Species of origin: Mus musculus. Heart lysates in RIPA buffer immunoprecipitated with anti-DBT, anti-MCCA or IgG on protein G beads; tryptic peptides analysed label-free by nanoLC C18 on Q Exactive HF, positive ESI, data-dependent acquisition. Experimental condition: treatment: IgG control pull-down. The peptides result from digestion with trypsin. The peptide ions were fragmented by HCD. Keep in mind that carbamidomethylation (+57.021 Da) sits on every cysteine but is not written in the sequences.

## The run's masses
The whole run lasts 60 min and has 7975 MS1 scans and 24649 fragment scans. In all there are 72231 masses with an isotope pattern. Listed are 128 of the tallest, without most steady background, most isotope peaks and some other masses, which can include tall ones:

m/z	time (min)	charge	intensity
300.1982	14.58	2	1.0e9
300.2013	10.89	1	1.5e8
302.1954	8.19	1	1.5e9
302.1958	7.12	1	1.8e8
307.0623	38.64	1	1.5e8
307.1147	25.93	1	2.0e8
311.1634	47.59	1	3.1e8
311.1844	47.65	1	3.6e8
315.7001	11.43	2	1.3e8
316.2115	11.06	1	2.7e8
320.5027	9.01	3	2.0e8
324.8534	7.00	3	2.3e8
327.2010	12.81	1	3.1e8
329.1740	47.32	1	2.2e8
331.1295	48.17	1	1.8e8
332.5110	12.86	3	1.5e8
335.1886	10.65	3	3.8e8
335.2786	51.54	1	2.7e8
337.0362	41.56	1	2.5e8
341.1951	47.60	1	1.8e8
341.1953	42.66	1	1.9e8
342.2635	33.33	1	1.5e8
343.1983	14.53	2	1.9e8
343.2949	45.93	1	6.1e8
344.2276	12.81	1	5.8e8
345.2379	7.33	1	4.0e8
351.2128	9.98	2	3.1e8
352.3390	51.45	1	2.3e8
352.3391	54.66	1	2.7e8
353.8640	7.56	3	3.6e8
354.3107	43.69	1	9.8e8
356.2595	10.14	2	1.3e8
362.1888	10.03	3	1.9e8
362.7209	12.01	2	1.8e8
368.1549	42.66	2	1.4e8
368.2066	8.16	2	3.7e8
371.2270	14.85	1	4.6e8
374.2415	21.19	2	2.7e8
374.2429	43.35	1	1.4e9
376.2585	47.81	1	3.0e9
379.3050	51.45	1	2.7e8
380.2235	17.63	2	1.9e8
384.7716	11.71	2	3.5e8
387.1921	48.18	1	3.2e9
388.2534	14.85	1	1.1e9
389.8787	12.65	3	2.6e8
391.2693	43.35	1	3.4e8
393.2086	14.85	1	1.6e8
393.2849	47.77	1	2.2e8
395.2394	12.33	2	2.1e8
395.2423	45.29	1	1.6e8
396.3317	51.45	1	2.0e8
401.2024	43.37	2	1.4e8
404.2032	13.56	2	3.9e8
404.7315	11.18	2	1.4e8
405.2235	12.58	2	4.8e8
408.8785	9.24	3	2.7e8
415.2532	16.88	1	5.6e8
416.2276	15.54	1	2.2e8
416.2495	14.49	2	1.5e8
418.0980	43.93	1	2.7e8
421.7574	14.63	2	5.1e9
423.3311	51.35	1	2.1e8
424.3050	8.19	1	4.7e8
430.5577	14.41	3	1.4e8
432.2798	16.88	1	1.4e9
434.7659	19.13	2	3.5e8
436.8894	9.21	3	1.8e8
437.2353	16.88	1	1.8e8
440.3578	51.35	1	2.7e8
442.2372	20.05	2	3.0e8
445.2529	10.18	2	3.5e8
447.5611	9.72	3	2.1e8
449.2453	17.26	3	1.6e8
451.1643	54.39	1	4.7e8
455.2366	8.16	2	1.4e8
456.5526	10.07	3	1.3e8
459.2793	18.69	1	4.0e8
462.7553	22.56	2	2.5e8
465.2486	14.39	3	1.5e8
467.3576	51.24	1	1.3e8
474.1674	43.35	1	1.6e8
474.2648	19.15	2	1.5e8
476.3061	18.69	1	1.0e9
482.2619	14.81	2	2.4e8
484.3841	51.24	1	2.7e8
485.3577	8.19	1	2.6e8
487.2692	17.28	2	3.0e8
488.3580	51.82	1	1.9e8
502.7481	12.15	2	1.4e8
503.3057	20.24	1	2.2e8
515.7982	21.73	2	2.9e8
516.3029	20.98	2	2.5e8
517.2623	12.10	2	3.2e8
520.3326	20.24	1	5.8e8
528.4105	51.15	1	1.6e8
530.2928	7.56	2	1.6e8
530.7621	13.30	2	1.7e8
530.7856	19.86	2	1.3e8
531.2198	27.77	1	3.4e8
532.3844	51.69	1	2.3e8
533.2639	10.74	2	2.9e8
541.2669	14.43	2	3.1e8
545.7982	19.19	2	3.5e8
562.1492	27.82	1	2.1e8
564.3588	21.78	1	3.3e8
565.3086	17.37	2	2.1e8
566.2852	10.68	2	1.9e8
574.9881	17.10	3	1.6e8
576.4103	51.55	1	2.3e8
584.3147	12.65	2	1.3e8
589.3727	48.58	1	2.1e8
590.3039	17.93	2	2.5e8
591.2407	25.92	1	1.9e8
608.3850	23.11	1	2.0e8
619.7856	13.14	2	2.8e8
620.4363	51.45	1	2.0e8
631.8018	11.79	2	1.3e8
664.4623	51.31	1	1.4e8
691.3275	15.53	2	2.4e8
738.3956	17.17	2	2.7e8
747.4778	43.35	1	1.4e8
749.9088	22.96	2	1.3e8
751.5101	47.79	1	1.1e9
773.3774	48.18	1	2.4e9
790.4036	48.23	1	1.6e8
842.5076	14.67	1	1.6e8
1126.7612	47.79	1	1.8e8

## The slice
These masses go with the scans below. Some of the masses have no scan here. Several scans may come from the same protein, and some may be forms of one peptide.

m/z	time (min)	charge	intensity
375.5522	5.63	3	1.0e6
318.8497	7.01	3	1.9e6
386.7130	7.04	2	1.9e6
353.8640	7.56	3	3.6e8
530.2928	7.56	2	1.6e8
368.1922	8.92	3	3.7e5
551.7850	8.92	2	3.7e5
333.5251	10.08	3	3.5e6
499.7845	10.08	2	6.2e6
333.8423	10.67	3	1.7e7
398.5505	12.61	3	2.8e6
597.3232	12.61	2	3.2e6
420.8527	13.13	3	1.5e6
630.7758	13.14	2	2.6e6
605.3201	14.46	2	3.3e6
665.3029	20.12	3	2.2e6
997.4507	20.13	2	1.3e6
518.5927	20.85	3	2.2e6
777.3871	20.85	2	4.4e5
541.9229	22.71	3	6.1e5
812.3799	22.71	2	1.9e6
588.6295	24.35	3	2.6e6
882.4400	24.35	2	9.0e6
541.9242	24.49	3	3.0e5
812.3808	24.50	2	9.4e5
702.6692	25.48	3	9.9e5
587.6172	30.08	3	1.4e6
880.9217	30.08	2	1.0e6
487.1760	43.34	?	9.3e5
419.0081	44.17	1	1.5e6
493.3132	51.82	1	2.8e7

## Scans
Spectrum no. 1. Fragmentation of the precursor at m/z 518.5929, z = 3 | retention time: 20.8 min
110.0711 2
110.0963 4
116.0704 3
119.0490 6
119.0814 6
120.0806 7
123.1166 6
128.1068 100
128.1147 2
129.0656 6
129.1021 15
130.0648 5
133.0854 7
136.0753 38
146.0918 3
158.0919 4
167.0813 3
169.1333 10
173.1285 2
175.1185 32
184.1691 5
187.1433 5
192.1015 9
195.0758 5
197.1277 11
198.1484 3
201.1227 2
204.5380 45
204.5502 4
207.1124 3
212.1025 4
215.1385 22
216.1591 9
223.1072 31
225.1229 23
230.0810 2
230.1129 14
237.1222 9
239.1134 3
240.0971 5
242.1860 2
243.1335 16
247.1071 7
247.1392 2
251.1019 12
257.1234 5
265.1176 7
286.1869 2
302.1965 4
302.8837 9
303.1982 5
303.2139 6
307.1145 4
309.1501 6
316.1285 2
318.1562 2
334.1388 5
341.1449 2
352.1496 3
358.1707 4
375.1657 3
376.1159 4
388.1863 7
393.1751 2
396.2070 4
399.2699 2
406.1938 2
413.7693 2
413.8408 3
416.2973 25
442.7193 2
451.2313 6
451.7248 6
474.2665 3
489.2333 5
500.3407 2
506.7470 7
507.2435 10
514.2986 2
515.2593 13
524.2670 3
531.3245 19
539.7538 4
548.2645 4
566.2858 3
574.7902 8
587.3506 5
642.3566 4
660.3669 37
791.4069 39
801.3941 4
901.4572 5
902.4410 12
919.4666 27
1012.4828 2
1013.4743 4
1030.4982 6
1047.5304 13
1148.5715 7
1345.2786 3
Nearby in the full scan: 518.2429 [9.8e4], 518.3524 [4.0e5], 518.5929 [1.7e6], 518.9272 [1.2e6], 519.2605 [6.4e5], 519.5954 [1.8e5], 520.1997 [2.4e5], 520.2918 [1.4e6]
Peptide candidates:
* (+42.01)-LSYTQQMEDLKR - fairly high
Peak annotations: 128.1068 is a1; 136.0753 is imm. Y; 158.0919 is y1-NH3; 175.1185 is y1; 212.1025 is internal TQ-H2O; 215.1385 is a2; 223.1072 is internal SY-CO; 225.1229 is b2-H2O; 230.1129 is internal TQ; 237.1222 is internal YT-CO; 242.1860 is internal LK; 243.1335 is b2; 247.1071 is internal YT-H2O; 251.1019 is internal SY; 257.1234 is internal QQ; 265.1176 is internal YT; 286.1869 is y2-NH3; 303.2139 is y2; 334.1388 is internal SYT-H2O; 352.1496 is internal SYT; 358.1707 is internal TQQ; 375.1657 is internal YTQ-H2O; 376.1159 is internal MED; 388.1863 is b3-H2O; 393.1751 is internal YTQ; 396.2070 is y6(2+); 399.2699 is y3-NH3; 406.1938 is b3; 416.2973 is y3; 451.2313 is y7-H2O(2+); 451.7248 is y7-NH3(2+); 489.2333 is b4-H2O; 507.2435 is b4; 514.2986 is y4-NH3; 515.2593 is y8-H2O(2+); 524.2670 is y8(2+); 531.3245 is y4; 574.7902 is y9(2+); 642.3566 is y5-H2O; 660.3669 is y5; 791.4069 is y6; 901.4572 is y7-H2O; 902.4410 is y7-NH3; 919.4666 is y7; 1030.4982 is y8-NH3; 1047.5304 is y8; 1148.5715 is y9

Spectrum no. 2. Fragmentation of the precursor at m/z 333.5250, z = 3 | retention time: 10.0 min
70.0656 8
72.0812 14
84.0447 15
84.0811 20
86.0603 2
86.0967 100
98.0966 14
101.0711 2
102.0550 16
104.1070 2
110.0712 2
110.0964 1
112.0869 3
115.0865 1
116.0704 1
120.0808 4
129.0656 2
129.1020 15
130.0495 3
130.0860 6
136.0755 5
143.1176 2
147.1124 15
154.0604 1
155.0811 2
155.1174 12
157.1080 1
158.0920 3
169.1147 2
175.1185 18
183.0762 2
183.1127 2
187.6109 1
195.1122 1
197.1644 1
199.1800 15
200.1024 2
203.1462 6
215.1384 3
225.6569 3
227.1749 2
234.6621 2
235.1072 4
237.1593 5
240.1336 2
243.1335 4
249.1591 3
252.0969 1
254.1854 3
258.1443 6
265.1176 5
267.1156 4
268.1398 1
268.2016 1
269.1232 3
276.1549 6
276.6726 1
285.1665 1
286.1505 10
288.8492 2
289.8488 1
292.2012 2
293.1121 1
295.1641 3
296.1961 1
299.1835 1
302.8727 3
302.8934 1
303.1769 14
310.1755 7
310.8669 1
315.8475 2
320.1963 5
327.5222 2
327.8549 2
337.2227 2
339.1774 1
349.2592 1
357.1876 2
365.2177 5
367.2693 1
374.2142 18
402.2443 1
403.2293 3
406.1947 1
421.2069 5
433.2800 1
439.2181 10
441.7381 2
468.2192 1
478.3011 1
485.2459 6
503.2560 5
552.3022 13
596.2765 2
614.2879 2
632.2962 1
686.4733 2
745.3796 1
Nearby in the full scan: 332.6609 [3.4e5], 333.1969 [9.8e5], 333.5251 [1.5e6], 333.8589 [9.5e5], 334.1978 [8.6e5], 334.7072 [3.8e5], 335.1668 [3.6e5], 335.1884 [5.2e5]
Peptide candidates:
* (+26.02)-VKLEEAQR - fairly high
Peak annotations: 72.0812 is imm. V; 84.0447 is imm. E-H2O; 84.0811 is imm. K-NH3; 86.0967 is imm. L/I; 98.0966 is a1; 101.0711 is imm. Q; 102.0550 is imm. E; 112.0869 is imm. R-NH3; 157.1080 is y1-H2O; 158.0920 is y1-NH3; 175.1185 is y1; 187.6109 is y3(2+); 200.1024 is internal AQ; 215.1384 is internal LE-CO; 237.1593 is b2-NH3; 243.1335 is internal LE; 254.1854 is b2; 285.1665 is y2-H2O; 286.1505 is y2-NH3; 303.1769 is y2; 327.5222 is precursor-H2O(3+); 327.8549 is precursor-H2O(3+)+i; 349.2592 is b3-H2O; 357.1876 is y3-NH3; 367.2693 is b3; 374.2142 is y3; 478.3011 is b4-H2O; 485.2459 is y4-H2O; 503.2560 is y4; 614.2879 is y5-H2O; 632.2962 is y5; 745.3796 is y6

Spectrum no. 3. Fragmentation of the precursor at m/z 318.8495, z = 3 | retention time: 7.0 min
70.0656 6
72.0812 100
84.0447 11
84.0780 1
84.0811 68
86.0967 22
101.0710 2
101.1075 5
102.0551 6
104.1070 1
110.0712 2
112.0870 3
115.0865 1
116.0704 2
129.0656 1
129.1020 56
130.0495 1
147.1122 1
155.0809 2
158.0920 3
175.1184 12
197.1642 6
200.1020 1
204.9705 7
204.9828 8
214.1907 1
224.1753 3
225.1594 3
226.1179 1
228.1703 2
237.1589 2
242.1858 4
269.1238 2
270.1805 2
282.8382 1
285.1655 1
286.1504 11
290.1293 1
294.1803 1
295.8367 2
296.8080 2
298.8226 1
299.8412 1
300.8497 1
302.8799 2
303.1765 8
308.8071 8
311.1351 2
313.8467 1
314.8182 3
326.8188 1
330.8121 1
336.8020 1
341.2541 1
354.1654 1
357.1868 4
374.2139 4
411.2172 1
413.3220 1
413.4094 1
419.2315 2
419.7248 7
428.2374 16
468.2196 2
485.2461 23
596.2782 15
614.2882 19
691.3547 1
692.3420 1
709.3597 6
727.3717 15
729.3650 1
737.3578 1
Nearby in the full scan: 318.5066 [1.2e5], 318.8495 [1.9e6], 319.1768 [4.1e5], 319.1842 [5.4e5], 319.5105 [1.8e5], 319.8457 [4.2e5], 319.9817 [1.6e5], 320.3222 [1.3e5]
Relative to scan 2, the neutral mass is about 44.03 Da lighter. Recurring here: scan 2's y1, y2 and y3.
Peptide candidates:
* VKLEE(-18.01)AQR - fairly high
Peak annotations: 72.0812 is imm. V; 84.0447 is imm. E-H2O; 84.0811 is imm. K-NH3; 86.0967 is imm. L/I; 101.0710 is imm. Q; 101.1075 is imm. K; 102.0551 is imm. E; 112.0870 is imm. R-NH3; 158.0920 is y1-NH3; 175.1184 is y1; 200.1020 is internal AQ; 214.1907 is internal KL-CO; 228.1703 is b2; 242.1858 is internal KL; 285.1655 is y2-H2O; 286.1504 is y2-NH3; 303.1765 is y2; 311.1351 is internal E(-18.01)AQ; 341.2541 is b3; 354.1654 is internal LEE(-18.01); 357.1868 is y3-NH3; 374.2139 is y3; 419.2315 is y7-H2O(2+); 419.7248 is y7-NH3(2+); 428.2374 is y7(2+); 468.2196 is y4-NH3; 485.2461 is y4; 596.2782 is y5-H2O; 614.2882 is y5; 709.3597 is y6-H2O; 727.3717 is y6

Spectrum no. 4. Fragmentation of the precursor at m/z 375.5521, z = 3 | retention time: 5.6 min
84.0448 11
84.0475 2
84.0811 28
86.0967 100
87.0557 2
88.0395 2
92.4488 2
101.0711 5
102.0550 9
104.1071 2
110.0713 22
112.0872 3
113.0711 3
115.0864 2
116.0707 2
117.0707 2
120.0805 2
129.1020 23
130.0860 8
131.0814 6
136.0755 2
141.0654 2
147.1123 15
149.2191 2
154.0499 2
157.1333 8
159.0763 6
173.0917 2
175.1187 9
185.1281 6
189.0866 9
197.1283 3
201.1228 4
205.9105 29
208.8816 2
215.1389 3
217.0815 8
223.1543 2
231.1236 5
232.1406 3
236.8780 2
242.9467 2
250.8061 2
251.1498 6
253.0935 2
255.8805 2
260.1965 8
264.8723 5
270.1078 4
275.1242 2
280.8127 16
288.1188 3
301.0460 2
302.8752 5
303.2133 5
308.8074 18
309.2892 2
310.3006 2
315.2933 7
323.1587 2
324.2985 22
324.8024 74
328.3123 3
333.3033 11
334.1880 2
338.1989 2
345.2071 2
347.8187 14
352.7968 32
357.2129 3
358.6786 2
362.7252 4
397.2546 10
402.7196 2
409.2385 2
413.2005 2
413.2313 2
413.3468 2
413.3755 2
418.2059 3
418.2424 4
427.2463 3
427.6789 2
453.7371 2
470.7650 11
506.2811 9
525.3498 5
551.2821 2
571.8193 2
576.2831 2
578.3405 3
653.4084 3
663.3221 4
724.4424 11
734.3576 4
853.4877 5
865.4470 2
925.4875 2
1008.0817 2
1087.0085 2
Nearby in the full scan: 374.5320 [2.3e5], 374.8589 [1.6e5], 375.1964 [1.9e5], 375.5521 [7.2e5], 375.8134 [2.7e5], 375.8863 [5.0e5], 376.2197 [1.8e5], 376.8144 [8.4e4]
Peptide candidates:
* IASEAQKHLK - high
Peak annotations: 84.0448 is imm. E-H2O; 84.0811 is imm. K-NH3; 86.0967 is imm. L/I; 101.0711 is imm. Q; 102.0550 is imm. E; 110.0713 is imm. H; 129.1020 is y1-H2O; 130.0860 is y1-NH3; 147.1123 is y1; 157.1333 is a2; 185.1281 is b2; 260.1965 is y2; 270.1078 is internal ASE-H2O; 288.1188 is internal ASE; 362.7252 is y6(2+); 397.2546 is y3; 418.2424 is y7-H2O(2+); 427.2463 is y7(2+); 470.7650 is y8(2+); 506.2811 is y9(2+); 525.3498 is y4; 653.4084 is y5; 724.4424 is y6; 853.4877 is y7; 865.4470 is b8

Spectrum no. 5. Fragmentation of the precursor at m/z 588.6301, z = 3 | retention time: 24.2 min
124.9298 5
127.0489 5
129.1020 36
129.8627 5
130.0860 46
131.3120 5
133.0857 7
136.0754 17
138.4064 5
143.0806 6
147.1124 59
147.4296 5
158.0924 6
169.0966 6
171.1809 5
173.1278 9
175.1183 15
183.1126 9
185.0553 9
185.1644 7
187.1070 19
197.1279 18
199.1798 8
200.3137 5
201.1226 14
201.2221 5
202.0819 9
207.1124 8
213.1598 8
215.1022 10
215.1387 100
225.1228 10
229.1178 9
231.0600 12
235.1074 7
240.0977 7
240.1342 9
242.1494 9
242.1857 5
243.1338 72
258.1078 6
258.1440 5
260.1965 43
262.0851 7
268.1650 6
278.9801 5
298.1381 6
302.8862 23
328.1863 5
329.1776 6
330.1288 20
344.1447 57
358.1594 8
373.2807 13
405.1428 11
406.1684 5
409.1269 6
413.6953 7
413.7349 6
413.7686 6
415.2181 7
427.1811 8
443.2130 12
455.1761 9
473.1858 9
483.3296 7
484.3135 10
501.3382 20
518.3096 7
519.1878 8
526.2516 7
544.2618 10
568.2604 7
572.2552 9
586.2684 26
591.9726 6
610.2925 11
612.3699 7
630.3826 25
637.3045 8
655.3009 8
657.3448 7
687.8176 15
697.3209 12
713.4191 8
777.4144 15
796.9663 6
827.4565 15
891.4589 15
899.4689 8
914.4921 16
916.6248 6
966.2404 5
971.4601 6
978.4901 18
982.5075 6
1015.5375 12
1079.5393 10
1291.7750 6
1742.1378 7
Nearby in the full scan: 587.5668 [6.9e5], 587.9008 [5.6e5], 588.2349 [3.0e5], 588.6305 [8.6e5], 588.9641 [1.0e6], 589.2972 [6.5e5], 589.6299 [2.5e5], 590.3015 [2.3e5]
Peptide candidates:
* LELDDVTSNM(+15.99)EQIIK - high
Peak annotations: 129.1020 is y1-H2O; 130.0860 is y1-NH3; 147.1124 is y1; 215.1387 is a2; 225.1228 is b2-H2O; 242.1857 is y2-H2O; 243.1338 is b2; 260.1965 is y2; 330.1288 is internal DDV; 344.1447 is internal LDD; 358.1594 is internal ELD; 373.2807 is y3; 405.1428 is internal M(+15.99)EQ; 443.2130 is internal LDDV; 473.1858 is internal ELDD; 483.3296 is y4-H2O; 484.3135 is y4-NH3; 501.3382 is y4; 519.1878 is internal NM(+15.99)EQ; 568.2604 is b5-H2O; 586.2684 is b5; 612.3699 is y5-H2O; 630.3826 is y5; 713.4191 is y6-CH4SO; 777.4144 is y6; 827.4565 is y7-CH4SO; 891.4589 is y7; 914.4921 is y8-CH4SO; 978.4901 is y8; 1015.5375 is y9-CH4SO; 1079.5393 is y9

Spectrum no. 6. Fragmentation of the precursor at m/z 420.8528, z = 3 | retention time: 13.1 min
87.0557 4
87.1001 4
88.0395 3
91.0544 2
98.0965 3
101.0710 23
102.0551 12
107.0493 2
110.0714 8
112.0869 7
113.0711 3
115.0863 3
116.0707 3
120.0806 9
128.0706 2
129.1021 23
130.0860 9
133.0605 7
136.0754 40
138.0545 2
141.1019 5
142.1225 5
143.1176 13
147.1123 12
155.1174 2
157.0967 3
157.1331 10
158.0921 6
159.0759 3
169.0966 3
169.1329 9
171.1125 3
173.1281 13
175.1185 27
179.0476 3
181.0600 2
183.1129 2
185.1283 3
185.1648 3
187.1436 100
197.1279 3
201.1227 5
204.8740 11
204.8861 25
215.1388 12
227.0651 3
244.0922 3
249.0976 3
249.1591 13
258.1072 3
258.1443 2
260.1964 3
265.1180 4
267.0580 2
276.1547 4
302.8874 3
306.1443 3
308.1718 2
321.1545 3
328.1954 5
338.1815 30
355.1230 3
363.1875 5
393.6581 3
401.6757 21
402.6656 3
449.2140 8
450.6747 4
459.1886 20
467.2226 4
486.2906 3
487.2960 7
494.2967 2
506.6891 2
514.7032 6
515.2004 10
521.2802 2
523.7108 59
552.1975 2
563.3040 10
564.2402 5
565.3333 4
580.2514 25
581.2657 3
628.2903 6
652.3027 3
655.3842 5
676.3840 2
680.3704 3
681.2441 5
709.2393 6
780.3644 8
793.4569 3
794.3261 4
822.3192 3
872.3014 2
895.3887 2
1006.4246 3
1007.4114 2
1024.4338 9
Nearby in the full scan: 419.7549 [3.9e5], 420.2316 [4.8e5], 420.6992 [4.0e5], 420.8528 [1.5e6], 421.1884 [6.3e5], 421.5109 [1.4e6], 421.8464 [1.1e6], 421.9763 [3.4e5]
Peptide candidates:
* TLEDQANEYR and a sodium ion in place of a proton (+21.982 Da), position not fixed by the fragments - fairly high
Peak annotations: 87.0557 is imm. N; 101.0710 is imm. Q; 102.0551 is imm. E; 112.0869 is imm. R-NH3; 136.0754 is imm. Y; 158.0921 is y1-NH3; 175.1185 is y1; 187.1436 is a2; 197.1279 is b2-H2O; 215.1388 is b2; 244.0922 is internal NE; 267.0580 is internal ED(+21.98); 321.1545 is y2-NH3; 338.1815 is y2; 449.2140 is y3-H2O; 450.6747 is y7-NH3(2+); 459.1886 is y7(2+); 467.2226 is y3; 514.7032 is y8-H2O(2+); 515.2004 is y8-NH3(2+); 523.7108 is y8(2+); 564.2402 is y4-NH3; 580.2514 is y9(2+); 581.2657 is y4; 652.3027 is y5; 780.3644 is y6; 794.3261 is b7

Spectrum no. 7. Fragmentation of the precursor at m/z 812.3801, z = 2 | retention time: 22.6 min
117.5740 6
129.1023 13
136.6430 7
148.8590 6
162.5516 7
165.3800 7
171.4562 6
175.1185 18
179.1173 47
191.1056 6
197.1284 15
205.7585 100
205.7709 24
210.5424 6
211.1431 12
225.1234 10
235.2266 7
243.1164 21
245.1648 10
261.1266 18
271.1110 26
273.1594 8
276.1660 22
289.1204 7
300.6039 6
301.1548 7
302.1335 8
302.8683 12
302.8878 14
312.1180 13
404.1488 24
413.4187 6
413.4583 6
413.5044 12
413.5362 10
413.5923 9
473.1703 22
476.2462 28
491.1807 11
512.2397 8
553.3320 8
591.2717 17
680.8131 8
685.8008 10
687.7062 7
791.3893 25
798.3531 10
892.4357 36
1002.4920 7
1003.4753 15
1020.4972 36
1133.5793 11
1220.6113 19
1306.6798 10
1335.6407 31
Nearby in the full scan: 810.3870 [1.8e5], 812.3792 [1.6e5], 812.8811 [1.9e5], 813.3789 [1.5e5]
Peptide candidates:
* (+42.01)-M(+15.99)VDSLQTSLDAETR - fairly high
Peak annotations: 175.1185 is y1; 225.1234 is b2-CH4SO; 261.1266 is a2; 271.1110 is b2-H2O; 276.1660 is y2; 289.1204 is b2; 302.1335 is internal VDS; 404.1488 is b3; 473.1703 is b4-H2O; 476.2462 is y4; 491.1807 is b4; 591.2717 is y5; 791.3893 is y7; 892.4357 is y8; 1002.4920 is y9-H2O; 1003.4753 is y9-NH3; 1020.4972 is y9; 1133.5793 is y10; 1220.6113 is y11; 1335.6407 is y12

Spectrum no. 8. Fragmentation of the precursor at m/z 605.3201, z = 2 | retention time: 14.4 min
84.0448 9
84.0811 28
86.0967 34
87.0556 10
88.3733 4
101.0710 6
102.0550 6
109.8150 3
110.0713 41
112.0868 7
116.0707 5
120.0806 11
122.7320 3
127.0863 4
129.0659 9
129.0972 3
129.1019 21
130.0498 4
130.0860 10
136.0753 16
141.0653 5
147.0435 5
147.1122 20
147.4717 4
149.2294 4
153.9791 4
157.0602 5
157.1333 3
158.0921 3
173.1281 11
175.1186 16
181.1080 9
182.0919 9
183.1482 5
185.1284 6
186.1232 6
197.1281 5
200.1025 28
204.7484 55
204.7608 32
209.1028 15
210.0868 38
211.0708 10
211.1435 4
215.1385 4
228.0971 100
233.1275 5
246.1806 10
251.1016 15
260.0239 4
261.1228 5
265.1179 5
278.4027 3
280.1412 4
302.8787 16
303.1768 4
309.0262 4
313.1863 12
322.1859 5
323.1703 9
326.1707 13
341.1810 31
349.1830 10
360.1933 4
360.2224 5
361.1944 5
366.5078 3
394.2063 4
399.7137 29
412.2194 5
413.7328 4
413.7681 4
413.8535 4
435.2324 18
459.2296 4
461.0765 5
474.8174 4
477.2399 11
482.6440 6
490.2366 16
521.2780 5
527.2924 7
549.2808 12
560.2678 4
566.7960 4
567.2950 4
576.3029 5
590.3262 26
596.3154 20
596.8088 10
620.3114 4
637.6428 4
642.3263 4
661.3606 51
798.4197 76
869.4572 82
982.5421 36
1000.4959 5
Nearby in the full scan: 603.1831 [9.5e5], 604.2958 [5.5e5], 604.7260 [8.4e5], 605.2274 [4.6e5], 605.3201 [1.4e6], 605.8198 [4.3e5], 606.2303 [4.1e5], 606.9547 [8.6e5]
Peptide candidates:
* (+42.01)-NALAHALQSSR - medium
Peak annotations: 84.0448 is imm. Q-NH3; 86.0967 is imm. L/I; 87.0556 is imm. N; 101.0710 is imm. Q; 110.0713 is imm. H; 112.0868 is imm. R-NH3; 129.0659 is a1; 157.0602 is b1; 157.1333 is internal AL-CO; 158.0921 is y1-NH3; 175.1186 is y1; 181.1080 is internal AH-CO; 185.1284 is internal AL; 200.1025 is a2; 209.1028 is internal AH; 210.0868 is b2-H2O; 211.0708 is b2-NH3; 228.0971 is b2; 280.1412 is internal AHA; 313.1863 is a3; 322.1859 is internal LAH; 323.1703 is b3-H2O; 341.1810 is b3; 349.1830 is y3; 394.2063 is b4-H2O; 399.7137 is y7(2+); 412.2194 is b4; 435.2324 is y8(2+); 459.2296 is y4-H2O; 477.2399 is y4; 521.2780 is a5; 527.2924 is y10(2+); 549.2808 is b5; 590.3262 is y5; 596.3154 is precursor-H2O(2+); 596.8088 is precursor-NH3(2+); 620.3114 is b6; 661.3606 is y6; 798.4197 is y7; 869.4572 is y8; 982.5421 is y9

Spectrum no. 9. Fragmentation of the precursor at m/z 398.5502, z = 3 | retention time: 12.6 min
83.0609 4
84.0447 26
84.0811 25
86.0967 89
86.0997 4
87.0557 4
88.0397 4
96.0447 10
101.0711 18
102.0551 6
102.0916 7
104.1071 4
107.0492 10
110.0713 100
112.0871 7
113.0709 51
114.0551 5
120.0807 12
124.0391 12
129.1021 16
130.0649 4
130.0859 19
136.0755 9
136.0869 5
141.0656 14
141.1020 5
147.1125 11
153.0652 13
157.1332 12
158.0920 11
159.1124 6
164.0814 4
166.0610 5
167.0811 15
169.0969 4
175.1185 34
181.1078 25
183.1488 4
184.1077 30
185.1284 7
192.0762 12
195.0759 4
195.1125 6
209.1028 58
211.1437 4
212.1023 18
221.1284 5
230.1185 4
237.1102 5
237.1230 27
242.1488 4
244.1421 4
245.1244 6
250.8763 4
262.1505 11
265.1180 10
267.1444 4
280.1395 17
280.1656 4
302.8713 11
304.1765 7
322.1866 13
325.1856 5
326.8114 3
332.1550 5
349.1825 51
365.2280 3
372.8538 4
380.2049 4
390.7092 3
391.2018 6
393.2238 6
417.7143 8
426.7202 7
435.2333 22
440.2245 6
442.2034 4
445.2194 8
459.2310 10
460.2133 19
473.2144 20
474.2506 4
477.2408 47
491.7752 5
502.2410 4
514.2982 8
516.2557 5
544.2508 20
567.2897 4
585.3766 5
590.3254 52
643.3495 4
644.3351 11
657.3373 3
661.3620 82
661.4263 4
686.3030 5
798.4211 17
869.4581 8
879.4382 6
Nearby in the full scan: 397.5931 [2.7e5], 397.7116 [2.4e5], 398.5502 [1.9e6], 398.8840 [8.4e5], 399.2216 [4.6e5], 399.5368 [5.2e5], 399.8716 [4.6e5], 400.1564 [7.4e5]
Peptide candidates:
* (+26.02)-NALAHALQSSR - fairly high
Peak annotations: 84.0447 is imm. Q-NH3; 86.0967 is imm. L/I; 87.0557 is imm. N; 101.0711 is imm. Q; 110.0713 is imm. H; 112.0871 is imm. R-NH3; 113.0709 is a1; 141.0656 is b1; 157.1332 is internal AL-CO; 158.0920 is y1-NH3; 175.1185 is y1; 181.1078 is internal AH-CO; 184.1077 is a2; 185.1284 is internal AL; 195.0759 is b2-NH3; 209.1028 is internal AH; 212.1023 is b2; 230.1185 is y4-H2O(2+); 242.1488 is internal LQ; 244.1421 is y2-H2O; 245.1244 is y2-NH3; 262.1505 is y2; 267.1444 is b5(2+); 280.1395 is internal AHA; 322.1866 is internal LAH; 325.1856 is b3; 332.1550 is y3-NH3; 349.1825 is y3; 390.7092 is y7-H2O(2+); 391.2018 is y7-NH3(2+); 393.2238 is internal ALAH; 426.7202 is y8-NH3(2+); 435.2333 is y8(2+); 459.2310 is y4-H2O; 460.2133 is y4-NH3; 477.2408 is y4; 491.7752 is y9(2+); 516.2557 is b5-NH3; 590.3254 is y5; 643.3495 is y6-H2O; 644.3351 is y6-NH3; 661.3620 is y6; 798.4211 is y7; 869.4581 is y8

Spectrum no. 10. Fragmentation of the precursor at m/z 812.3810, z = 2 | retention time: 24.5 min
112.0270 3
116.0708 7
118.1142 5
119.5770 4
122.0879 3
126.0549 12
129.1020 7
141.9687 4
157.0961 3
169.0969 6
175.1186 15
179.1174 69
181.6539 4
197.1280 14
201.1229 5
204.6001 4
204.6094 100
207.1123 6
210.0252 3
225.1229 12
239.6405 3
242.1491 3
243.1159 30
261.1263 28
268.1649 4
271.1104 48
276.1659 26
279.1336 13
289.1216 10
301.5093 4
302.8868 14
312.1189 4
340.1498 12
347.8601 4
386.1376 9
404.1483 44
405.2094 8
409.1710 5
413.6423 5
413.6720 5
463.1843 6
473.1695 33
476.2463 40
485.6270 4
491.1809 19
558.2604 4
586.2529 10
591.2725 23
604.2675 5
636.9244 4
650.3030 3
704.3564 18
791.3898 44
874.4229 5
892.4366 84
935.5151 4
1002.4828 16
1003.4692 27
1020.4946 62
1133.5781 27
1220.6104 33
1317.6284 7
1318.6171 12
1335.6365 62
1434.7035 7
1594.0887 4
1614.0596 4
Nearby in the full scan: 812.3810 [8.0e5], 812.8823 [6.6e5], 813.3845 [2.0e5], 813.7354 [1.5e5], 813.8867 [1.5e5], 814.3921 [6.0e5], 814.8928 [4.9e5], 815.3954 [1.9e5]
The same precursor as scan 7, but 2 min later. The peaks in common include that scan's y4, y5, y7, y8, y9, y10, y11 and y12.
Peptide candidates:
* (+42.01)-M(+15.99)VDSLQTSLDAETR - fairly high
Peak annotations: 175.1186 is y1; 201.1229 is internal SL; 225.1229 is b2-CH4SO; 242.1491 is internal LQ; 261.1263 is a2; 271.1104 is b2-H2O; 276.1659 is y2; 289.1216 is b2; 340.1498 is b3-CH4SO; 386.1376 is b3-H2O; 404.1483 is b3; 405.2094 is y3; 463.1843 is a4; 473.1695 is b4-H2O; 476.2463 is y4; 491.1809 is b4; 586.2529 is b5-H2O; 591.2725 is y5; 604.2675 is b5; 704.3564 is y6; 791.3898 is y7; 874.4229 is y8-H2O; 892.4366 is y8; 1002.4828 is y9-H2O; 1003.4692 is y9-NH3; 1020.4946 is y9; 1133.5781 is y10; 1220.6104 is y11; 1317.6284 is y12-H2O; 1318.6171 is y12-NH3; 1335.6365 is y12; 1434.7035 is y13

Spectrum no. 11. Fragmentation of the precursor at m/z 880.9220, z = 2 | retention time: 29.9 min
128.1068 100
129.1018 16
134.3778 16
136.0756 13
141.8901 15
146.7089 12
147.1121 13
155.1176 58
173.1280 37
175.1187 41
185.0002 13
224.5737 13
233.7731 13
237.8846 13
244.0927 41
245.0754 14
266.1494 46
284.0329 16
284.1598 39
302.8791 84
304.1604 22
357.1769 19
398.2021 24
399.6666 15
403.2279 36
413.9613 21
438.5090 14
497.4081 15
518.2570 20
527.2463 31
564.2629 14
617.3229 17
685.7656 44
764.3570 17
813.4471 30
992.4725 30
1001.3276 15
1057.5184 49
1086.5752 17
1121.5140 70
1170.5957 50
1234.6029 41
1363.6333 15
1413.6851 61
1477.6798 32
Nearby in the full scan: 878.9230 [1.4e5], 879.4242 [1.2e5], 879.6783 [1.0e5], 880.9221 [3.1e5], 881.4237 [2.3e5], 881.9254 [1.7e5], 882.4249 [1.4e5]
Peptide candidates:
* (+42.01)-LQNEIEDLM(+15.99)VDVER - fairly high
Peak annotations: 128.1068 is a1; 175.1187 is y1; 244.0927 is internal NE; 245.0754 is internal ED; 266.1494 is b2-H2O; 284.1598 is b2; 304.1604 is y2; 357.1769 is internal NEI; 398.2021 is b3; 403.2279 is y3; 518.2570 is y4; 527.2463 is b4; 617.3229 is y5; 764.3570 is y6; 813.4471 is y7-CH4SO; 992.4725 is y8; 1057.5184 is y9-CH4SO; 1121.5140 is y9; 1170.5957 is y10-CH4SO; 1234.6029 is y10; 1363.6333 is y11; 1413.6851 is y12-CH4SO; 1477.6798 is y12

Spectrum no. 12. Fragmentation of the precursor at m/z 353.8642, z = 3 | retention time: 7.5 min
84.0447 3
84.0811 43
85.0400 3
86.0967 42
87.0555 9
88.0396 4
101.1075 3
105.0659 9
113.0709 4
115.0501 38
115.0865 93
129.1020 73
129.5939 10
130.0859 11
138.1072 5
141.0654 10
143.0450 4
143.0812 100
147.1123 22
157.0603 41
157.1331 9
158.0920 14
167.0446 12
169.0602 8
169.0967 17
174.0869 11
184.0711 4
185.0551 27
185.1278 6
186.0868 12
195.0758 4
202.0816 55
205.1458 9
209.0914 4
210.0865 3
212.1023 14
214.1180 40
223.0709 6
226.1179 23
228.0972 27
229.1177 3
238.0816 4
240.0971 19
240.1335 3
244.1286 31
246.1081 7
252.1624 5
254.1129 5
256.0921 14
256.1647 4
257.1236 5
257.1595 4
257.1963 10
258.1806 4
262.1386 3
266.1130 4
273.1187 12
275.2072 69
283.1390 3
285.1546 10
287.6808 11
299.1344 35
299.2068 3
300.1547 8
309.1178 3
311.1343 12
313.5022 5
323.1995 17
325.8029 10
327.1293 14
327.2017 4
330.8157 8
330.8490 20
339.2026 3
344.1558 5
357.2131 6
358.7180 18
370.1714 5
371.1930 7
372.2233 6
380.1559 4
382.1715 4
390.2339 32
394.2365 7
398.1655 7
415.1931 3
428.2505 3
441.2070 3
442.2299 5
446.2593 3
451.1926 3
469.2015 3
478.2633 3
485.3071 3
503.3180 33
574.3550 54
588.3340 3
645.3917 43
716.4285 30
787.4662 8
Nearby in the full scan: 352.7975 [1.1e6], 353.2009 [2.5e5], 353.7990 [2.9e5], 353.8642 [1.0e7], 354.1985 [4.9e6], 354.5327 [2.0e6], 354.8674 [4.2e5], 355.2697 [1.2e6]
Peptide candidates:
* SNAAAAALDKK - high
Peak annotations: 84.0811 is imm. K-NH3; 86.0967 is imm. L/I; 87.0555 is imm. N; 88.0396 is imm. D; 101.1075 is imm. K; 129.1020 is y1-H2O; 129.5939 is y2-NH3(2+); 130.0859 is y1-NH3; 138.1072 is y2(2+); 147.1123 is y1; 174.0869 is a2; 184.0711 is b2-H2O; 185.0551 is b2-NH3; 202.0816 is b2; 214.1180 is internal AAA; 252.1624 is y4(2+); 256.0921 is b3-NH3; 256.1647 is internal AAL; 257.1236 is internal NAA; 257.1963 is y2-H2O; 258.1806 is y2-NH3; 273.1187 is b3; 275.2072 is y2; 285.1546 is internal AAAA; 287.6808 is y5(2+); 300.1547 is internal ALD; 323.1995 is y6(2+); 327.1293 is b4-NH3; 327.2017 is internal AAAL; 344.1558 is b4; 357.2131 is internal LDK; 358.7180 is y7(2+); 371.1930 is internal AALD; 372.2233 is y3-H2O; 390.2339 is y3; 394.2365 is y8(2+); 398.1655 is b5-NH3; 415.1931 is b5; 428.2505 is internal ALDK; 469.2015 is b6-NH3; 478.2633 is y10-NH3(2+); 485.3071 is y4-H2O; 503.3180 is y4; 574.3550 is y5; 645.3917 is y6; 716.4285 is y7; 787.4662 is y8

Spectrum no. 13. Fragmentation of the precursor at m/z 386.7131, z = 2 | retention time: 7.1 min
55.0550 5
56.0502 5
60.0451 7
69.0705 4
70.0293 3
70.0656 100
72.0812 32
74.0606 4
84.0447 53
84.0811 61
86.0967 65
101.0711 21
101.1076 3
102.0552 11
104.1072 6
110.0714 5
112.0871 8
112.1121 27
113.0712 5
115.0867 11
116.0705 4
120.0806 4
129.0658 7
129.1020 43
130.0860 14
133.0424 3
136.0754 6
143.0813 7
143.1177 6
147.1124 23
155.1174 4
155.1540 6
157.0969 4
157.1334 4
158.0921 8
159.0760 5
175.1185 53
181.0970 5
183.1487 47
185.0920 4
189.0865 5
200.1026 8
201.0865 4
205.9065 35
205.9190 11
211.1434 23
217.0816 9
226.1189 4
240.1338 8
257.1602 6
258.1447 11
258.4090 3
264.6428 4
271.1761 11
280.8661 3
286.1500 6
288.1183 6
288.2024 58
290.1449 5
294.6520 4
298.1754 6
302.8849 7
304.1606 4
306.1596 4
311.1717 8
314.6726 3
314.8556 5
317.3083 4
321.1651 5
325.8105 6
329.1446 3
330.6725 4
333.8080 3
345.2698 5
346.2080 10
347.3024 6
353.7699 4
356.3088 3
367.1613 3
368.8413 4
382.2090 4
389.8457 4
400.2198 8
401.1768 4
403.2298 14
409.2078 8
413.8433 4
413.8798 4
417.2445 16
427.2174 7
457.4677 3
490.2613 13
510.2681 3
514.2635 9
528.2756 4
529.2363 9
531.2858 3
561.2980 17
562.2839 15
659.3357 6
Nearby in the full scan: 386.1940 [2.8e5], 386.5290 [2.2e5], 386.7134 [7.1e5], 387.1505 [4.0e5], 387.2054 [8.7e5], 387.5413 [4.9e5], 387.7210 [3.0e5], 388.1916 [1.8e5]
Peptide candidates: not identified

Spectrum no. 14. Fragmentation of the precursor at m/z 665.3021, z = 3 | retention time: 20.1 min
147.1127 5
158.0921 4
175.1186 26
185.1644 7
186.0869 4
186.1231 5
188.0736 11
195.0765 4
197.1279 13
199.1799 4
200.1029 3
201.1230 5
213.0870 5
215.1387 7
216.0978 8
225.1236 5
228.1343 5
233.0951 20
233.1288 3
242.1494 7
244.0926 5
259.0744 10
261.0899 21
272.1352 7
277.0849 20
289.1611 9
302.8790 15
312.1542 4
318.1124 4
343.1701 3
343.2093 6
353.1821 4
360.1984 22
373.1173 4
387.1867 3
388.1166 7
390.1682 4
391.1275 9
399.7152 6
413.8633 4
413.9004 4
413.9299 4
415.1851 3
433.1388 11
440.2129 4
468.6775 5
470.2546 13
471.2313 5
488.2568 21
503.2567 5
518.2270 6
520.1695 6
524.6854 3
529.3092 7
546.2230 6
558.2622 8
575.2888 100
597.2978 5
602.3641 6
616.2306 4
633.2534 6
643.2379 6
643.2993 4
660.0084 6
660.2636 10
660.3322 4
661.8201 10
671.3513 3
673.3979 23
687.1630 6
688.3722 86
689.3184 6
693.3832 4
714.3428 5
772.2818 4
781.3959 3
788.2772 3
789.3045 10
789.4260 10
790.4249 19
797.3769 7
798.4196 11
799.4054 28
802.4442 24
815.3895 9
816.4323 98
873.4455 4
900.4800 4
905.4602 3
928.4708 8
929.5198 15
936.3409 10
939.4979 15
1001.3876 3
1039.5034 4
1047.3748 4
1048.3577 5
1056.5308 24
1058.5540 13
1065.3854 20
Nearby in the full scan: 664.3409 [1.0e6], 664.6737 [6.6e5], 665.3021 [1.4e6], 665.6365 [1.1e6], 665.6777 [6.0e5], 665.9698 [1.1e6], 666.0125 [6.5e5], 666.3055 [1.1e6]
Peptide candidates:
* MEGDLNEM(+15.99)EIQLSQANR - high
Peak annotations: 158.0921 is y1-NH3; 175.1186 is y1; 186.0869 is internal AN; 200.1029 is internal QA; 201.1230 is internal LS; 216.0978 is internal SQ; 228.1343 is internal LN; 233.0951 is a2; 242.1494 is internal IQ; 244.0926 is internal NE; 259.0744 is internal EM(+15.99)-H2O; 261.0899 is b2; 272.1352 is y2-NH3; 277.0849 is internal EM(+15.99); 289.1611 is y2; 318.1124 is b3; 343.1701 is y3-NH3; 360.1984 is y3; 373.1173 is internal NEM(+15.99)-H2O; 390.1682 is internal M(+15.99)EI; 391.1275 is internal NEM(+15.99); 399.7152 is y7-H2O(2+); 415.1851 is internal EGDL; 433.1388 is b4; 471.2313 is y4-NH3; 488.2568 is y4; 518.2270 is a5; 520.1695 is internal NEM(+15.99)E; 546.2230 is b5; 558.2622 is y5-NH3; 575.2888 is y5; 643.2379 is b6-NH3; 660.2636 is b6; 671.3513 is y6-NH3; 688.3722 is y6; 772.2818 is b7-NH3; 789.3045 is b7; 798.4196 is y7-H2O; 799.4054 is y7-NH3; 816.4323 is y7; 929.5198 is y8; 936.3409 is b8; 1001.3876 is b9-CH4SO; 1047.3748 is b9-H2O; 1048.3577 is b9-NH3; 1058.5540 is y9; 1065.3854 is b9

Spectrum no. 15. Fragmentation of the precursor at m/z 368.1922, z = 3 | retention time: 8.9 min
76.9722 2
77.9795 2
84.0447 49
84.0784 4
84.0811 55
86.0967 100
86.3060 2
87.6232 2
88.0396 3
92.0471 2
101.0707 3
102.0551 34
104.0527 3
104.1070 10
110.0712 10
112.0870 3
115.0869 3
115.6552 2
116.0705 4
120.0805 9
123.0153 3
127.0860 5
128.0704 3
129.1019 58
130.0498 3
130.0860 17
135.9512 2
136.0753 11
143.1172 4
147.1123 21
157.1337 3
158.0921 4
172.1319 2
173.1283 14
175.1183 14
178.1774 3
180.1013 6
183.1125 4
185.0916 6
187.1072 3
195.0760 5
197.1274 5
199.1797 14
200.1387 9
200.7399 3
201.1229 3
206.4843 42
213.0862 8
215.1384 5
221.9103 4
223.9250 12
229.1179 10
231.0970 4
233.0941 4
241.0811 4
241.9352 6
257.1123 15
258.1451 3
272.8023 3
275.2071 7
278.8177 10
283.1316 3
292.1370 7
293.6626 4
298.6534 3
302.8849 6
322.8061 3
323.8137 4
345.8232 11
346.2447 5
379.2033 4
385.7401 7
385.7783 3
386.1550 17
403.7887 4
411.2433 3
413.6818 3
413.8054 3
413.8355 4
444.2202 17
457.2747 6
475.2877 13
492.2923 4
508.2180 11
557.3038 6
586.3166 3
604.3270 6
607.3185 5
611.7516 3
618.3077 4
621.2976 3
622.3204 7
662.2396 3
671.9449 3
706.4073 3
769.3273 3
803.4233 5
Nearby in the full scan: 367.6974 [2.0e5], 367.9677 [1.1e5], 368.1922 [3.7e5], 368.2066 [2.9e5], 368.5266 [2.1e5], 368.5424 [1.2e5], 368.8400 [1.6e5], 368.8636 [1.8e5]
Peptide candidates:
* (+26.02)-TEELEEAKK - fairly high
Peak annotations: 84.0447 is imm. E-H2O; 84.0811 is imm. K-NH3; 86.0967 is imm. L/I; 102.0551 is imm. E; 128.0704 is b1; 129.1019 is y1-H2O; 130.0860 is y1-NH3; 147.1123 is y1; 229.1179 is a2; 257.1123 is b2; 275.2071 is y2; 293.6626 is y5-H2O(2+); 346.2447 is y3; 386.1550 is b3; 457.2747 is y4-H2O; 475.2877 is y4; 586.3166 is y5-H2O; 604.3270 is y5

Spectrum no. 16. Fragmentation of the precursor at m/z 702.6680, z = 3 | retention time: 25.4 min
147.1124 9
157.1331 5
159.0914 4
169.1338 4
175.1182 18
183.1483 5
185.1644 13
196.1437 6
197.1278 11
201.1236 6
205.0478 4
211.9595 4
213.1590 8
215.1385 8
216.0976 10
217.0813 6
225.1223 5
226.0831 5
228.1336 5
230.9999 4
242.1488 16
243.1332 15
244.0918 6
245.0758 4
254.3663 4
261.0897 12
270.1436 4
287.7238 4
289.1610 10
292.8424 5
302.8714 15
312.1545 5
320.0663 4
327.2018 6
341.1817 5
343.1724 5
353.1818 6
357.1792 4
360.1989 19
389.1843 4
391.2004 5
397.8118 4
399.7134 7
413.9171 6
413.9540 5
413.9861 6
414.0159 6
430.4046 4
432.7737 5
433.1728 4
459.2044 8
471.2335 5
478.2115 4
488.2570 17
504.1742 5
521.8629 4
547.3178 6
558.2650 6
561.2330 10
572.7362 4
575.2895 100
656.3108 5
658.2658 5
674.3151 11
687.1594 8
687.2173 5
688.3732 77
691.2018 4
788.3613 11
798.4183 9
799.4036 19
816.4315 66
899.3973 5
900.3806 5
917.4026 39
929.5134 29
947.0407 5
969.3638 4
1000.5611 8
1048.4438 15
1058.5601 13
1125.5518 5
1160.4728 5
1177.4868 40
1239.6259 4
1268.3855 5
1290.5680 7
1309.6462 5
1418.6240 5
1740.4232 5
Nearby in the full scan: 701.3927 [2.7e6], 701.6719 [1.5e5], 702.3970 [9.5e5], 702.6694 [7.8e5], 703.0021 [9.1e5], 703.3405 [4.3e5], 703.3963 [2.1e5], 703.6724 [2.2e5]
Against scan 14, this peptide measures about 112.10 Da heavier. The peaks in common include scan 14's y2, y3, y4, y5, y6, y7, y8 and y9. Shifted by that mass: scan 14's b8 to 1048.4438 (b9 here), b9 to 1177.4868 (b10 here).
Peptide candidates:
* KMEGDLNEMEIQLSQANR - high
Peak annotations: 175.1182 is y1; 201.1236 is internal LS; 215.1385 is internal EI-CO; 216.0976 is internal SQ; 225.1223 is internal EI-H2O; 226.0831 is internal NE-H2O; 228.1336 is internal LN; 242.1488 is internal IQ; 243.1332 is internal EI; 244.0918 is internal NE; 261.0897 is internal ME; 289.1610 is y2; 343.1724 is y3-NH3; 357.1792 is internal LNE; 360.1989 is y3; 389.1843 is b3; 399.7134 is y7-H2O(2+); 459.2044 is b8(2+); 471.2335 is y4-NH3; 488.2570 is y4; 504.1742 is internal NEME; 558.2650 is y5-NH3; 561.2330 is b5; 575.2895 is y5; 656.3108 is b6-H2O; 674.3151 is b6; 688.3732 is y6; 788.3613 is b7; 798.4183 is y7-H2O; 799.4036 is y7-NH3; 816.4315 is y7; 899.3973 is b8-H2O; 900.3806 is b8-NH3; 917.4026 is b8; 929.5134 is y8; 1048.4438 is b9; 1058.5601 is y9; 1177.4868 is b10; 1290.5680 is b11; 1418.6240 is b12

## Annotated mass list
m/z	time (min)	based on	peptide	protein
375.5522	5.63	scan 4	IASEAQKHLK	Myh6
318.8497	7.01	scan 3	VKLEE(-18.01)AQR	Myh6
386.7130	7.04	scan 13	unknown	-
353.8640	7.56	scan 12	SNAAAAALDKK	Myh6 (or a close relative)
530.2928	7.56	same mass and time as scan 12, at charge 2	SNAAAAALDKK	Myh6 (or a close relative)
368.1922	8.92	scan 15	(+26.02)-TEELEEAKK	Myh6 (or a close relative)
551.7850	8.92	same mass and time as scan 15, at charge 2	(+26.02)-TEELEEAKK	Myh6 (or a close relative)
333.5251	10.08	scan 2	(+26.02)-VKLEEAQR	Myh6
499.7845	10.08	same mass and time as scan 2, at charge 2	(+26.02)-VKLEEAQR	Myh6
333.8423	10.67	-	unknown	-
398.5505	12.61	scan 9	(+26.02)-NALAHALQSSR	Myh6 (or a close relative)
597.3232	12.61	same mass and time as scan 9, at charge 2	(+26.02)-NALAHALQSSR	Myh6 (or a close relative)
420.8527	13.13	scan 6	TLEDQANEYR plus a sodium ion in place of a proton (+21.982 Da), site not determined	Myh6
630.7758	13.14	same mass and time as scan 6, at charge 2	TLEDQANEYR with a sodium ion in place of a proton (+21.982 Da); the site is not settled	Myh6
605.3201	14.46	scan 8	(+42.01)-NALAHALQSSR (uncertain)	Myh6 (or a close relative), if the peptide is right
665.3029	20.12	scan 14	MEGDLNEM(+15.99)EIQLSQANR	Myh6
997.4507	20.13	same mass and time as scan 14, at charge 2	MEGDLNEM(+15.99)EIQLSQANR	Myh6
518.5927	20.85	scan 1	(+42.01)-LSYTQQMEDLKR	Myh6
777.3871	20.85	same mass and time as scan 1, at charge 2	(+42.01)-LSYTQQMEDLKR	Myh6
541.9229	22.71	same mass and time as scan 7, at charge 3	(+42.01)-M(+15.99)VDSLQTSLDAETR	Myh6 (or a close relative)
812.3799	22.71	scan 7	(+42.01)-M(+15.99)VDSLQTSLDAETR	Myh6 (or a close relative)
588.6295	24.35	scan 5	LELDDVTSNM(+15.99)EQIIK	Myh6 (or a close relative)
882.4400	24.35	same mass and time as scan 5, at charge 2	LELDDVTSNM(+15.99)EQIIK	Myh6 (or a close relative)
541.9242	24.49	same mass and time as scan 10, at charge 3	(+42.01)-M(+15.99)VDSLQTSLDAETR	Myh6 (or a close relative)
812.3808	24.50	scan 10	(+42.01)-M(+15.99)VDSLQTSLDAETR	Myh6 (or a close relative)
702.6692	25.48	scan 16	KMEGDLNEMEIQLSQANR	Myh6
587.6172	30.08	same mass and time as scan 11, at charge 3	(+42.01)-LQNEIEDLM(+15.99)VDVER	Myh6 (or a close relative)
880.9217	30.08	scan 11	(+42.01)-LQNEIEDLM(+15.99)VDVER	Myh6 (or a close relative)
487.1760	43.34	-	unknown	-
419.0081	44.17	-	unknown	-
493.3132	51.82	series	likely a PEG-type polymer or detergent, one of a series with steps of C2H4O	-

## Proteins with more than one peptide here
- Scans 1, 2, 3, 4, 5, 6, 7, 9, 10, 11, 12, 14, 15 and 16: 12 peptides of Myosin-6 (Myh6, Q02566). These scans cover residues 1228-1242, 1253-1270, 1308-1319, 1329-1339, 1385-1393, 1423-1447, 1595-1608 and 1619-1646 of its 1938 residues. 6 of the peptides could also come from a close relative. Scan 8 may belong here too.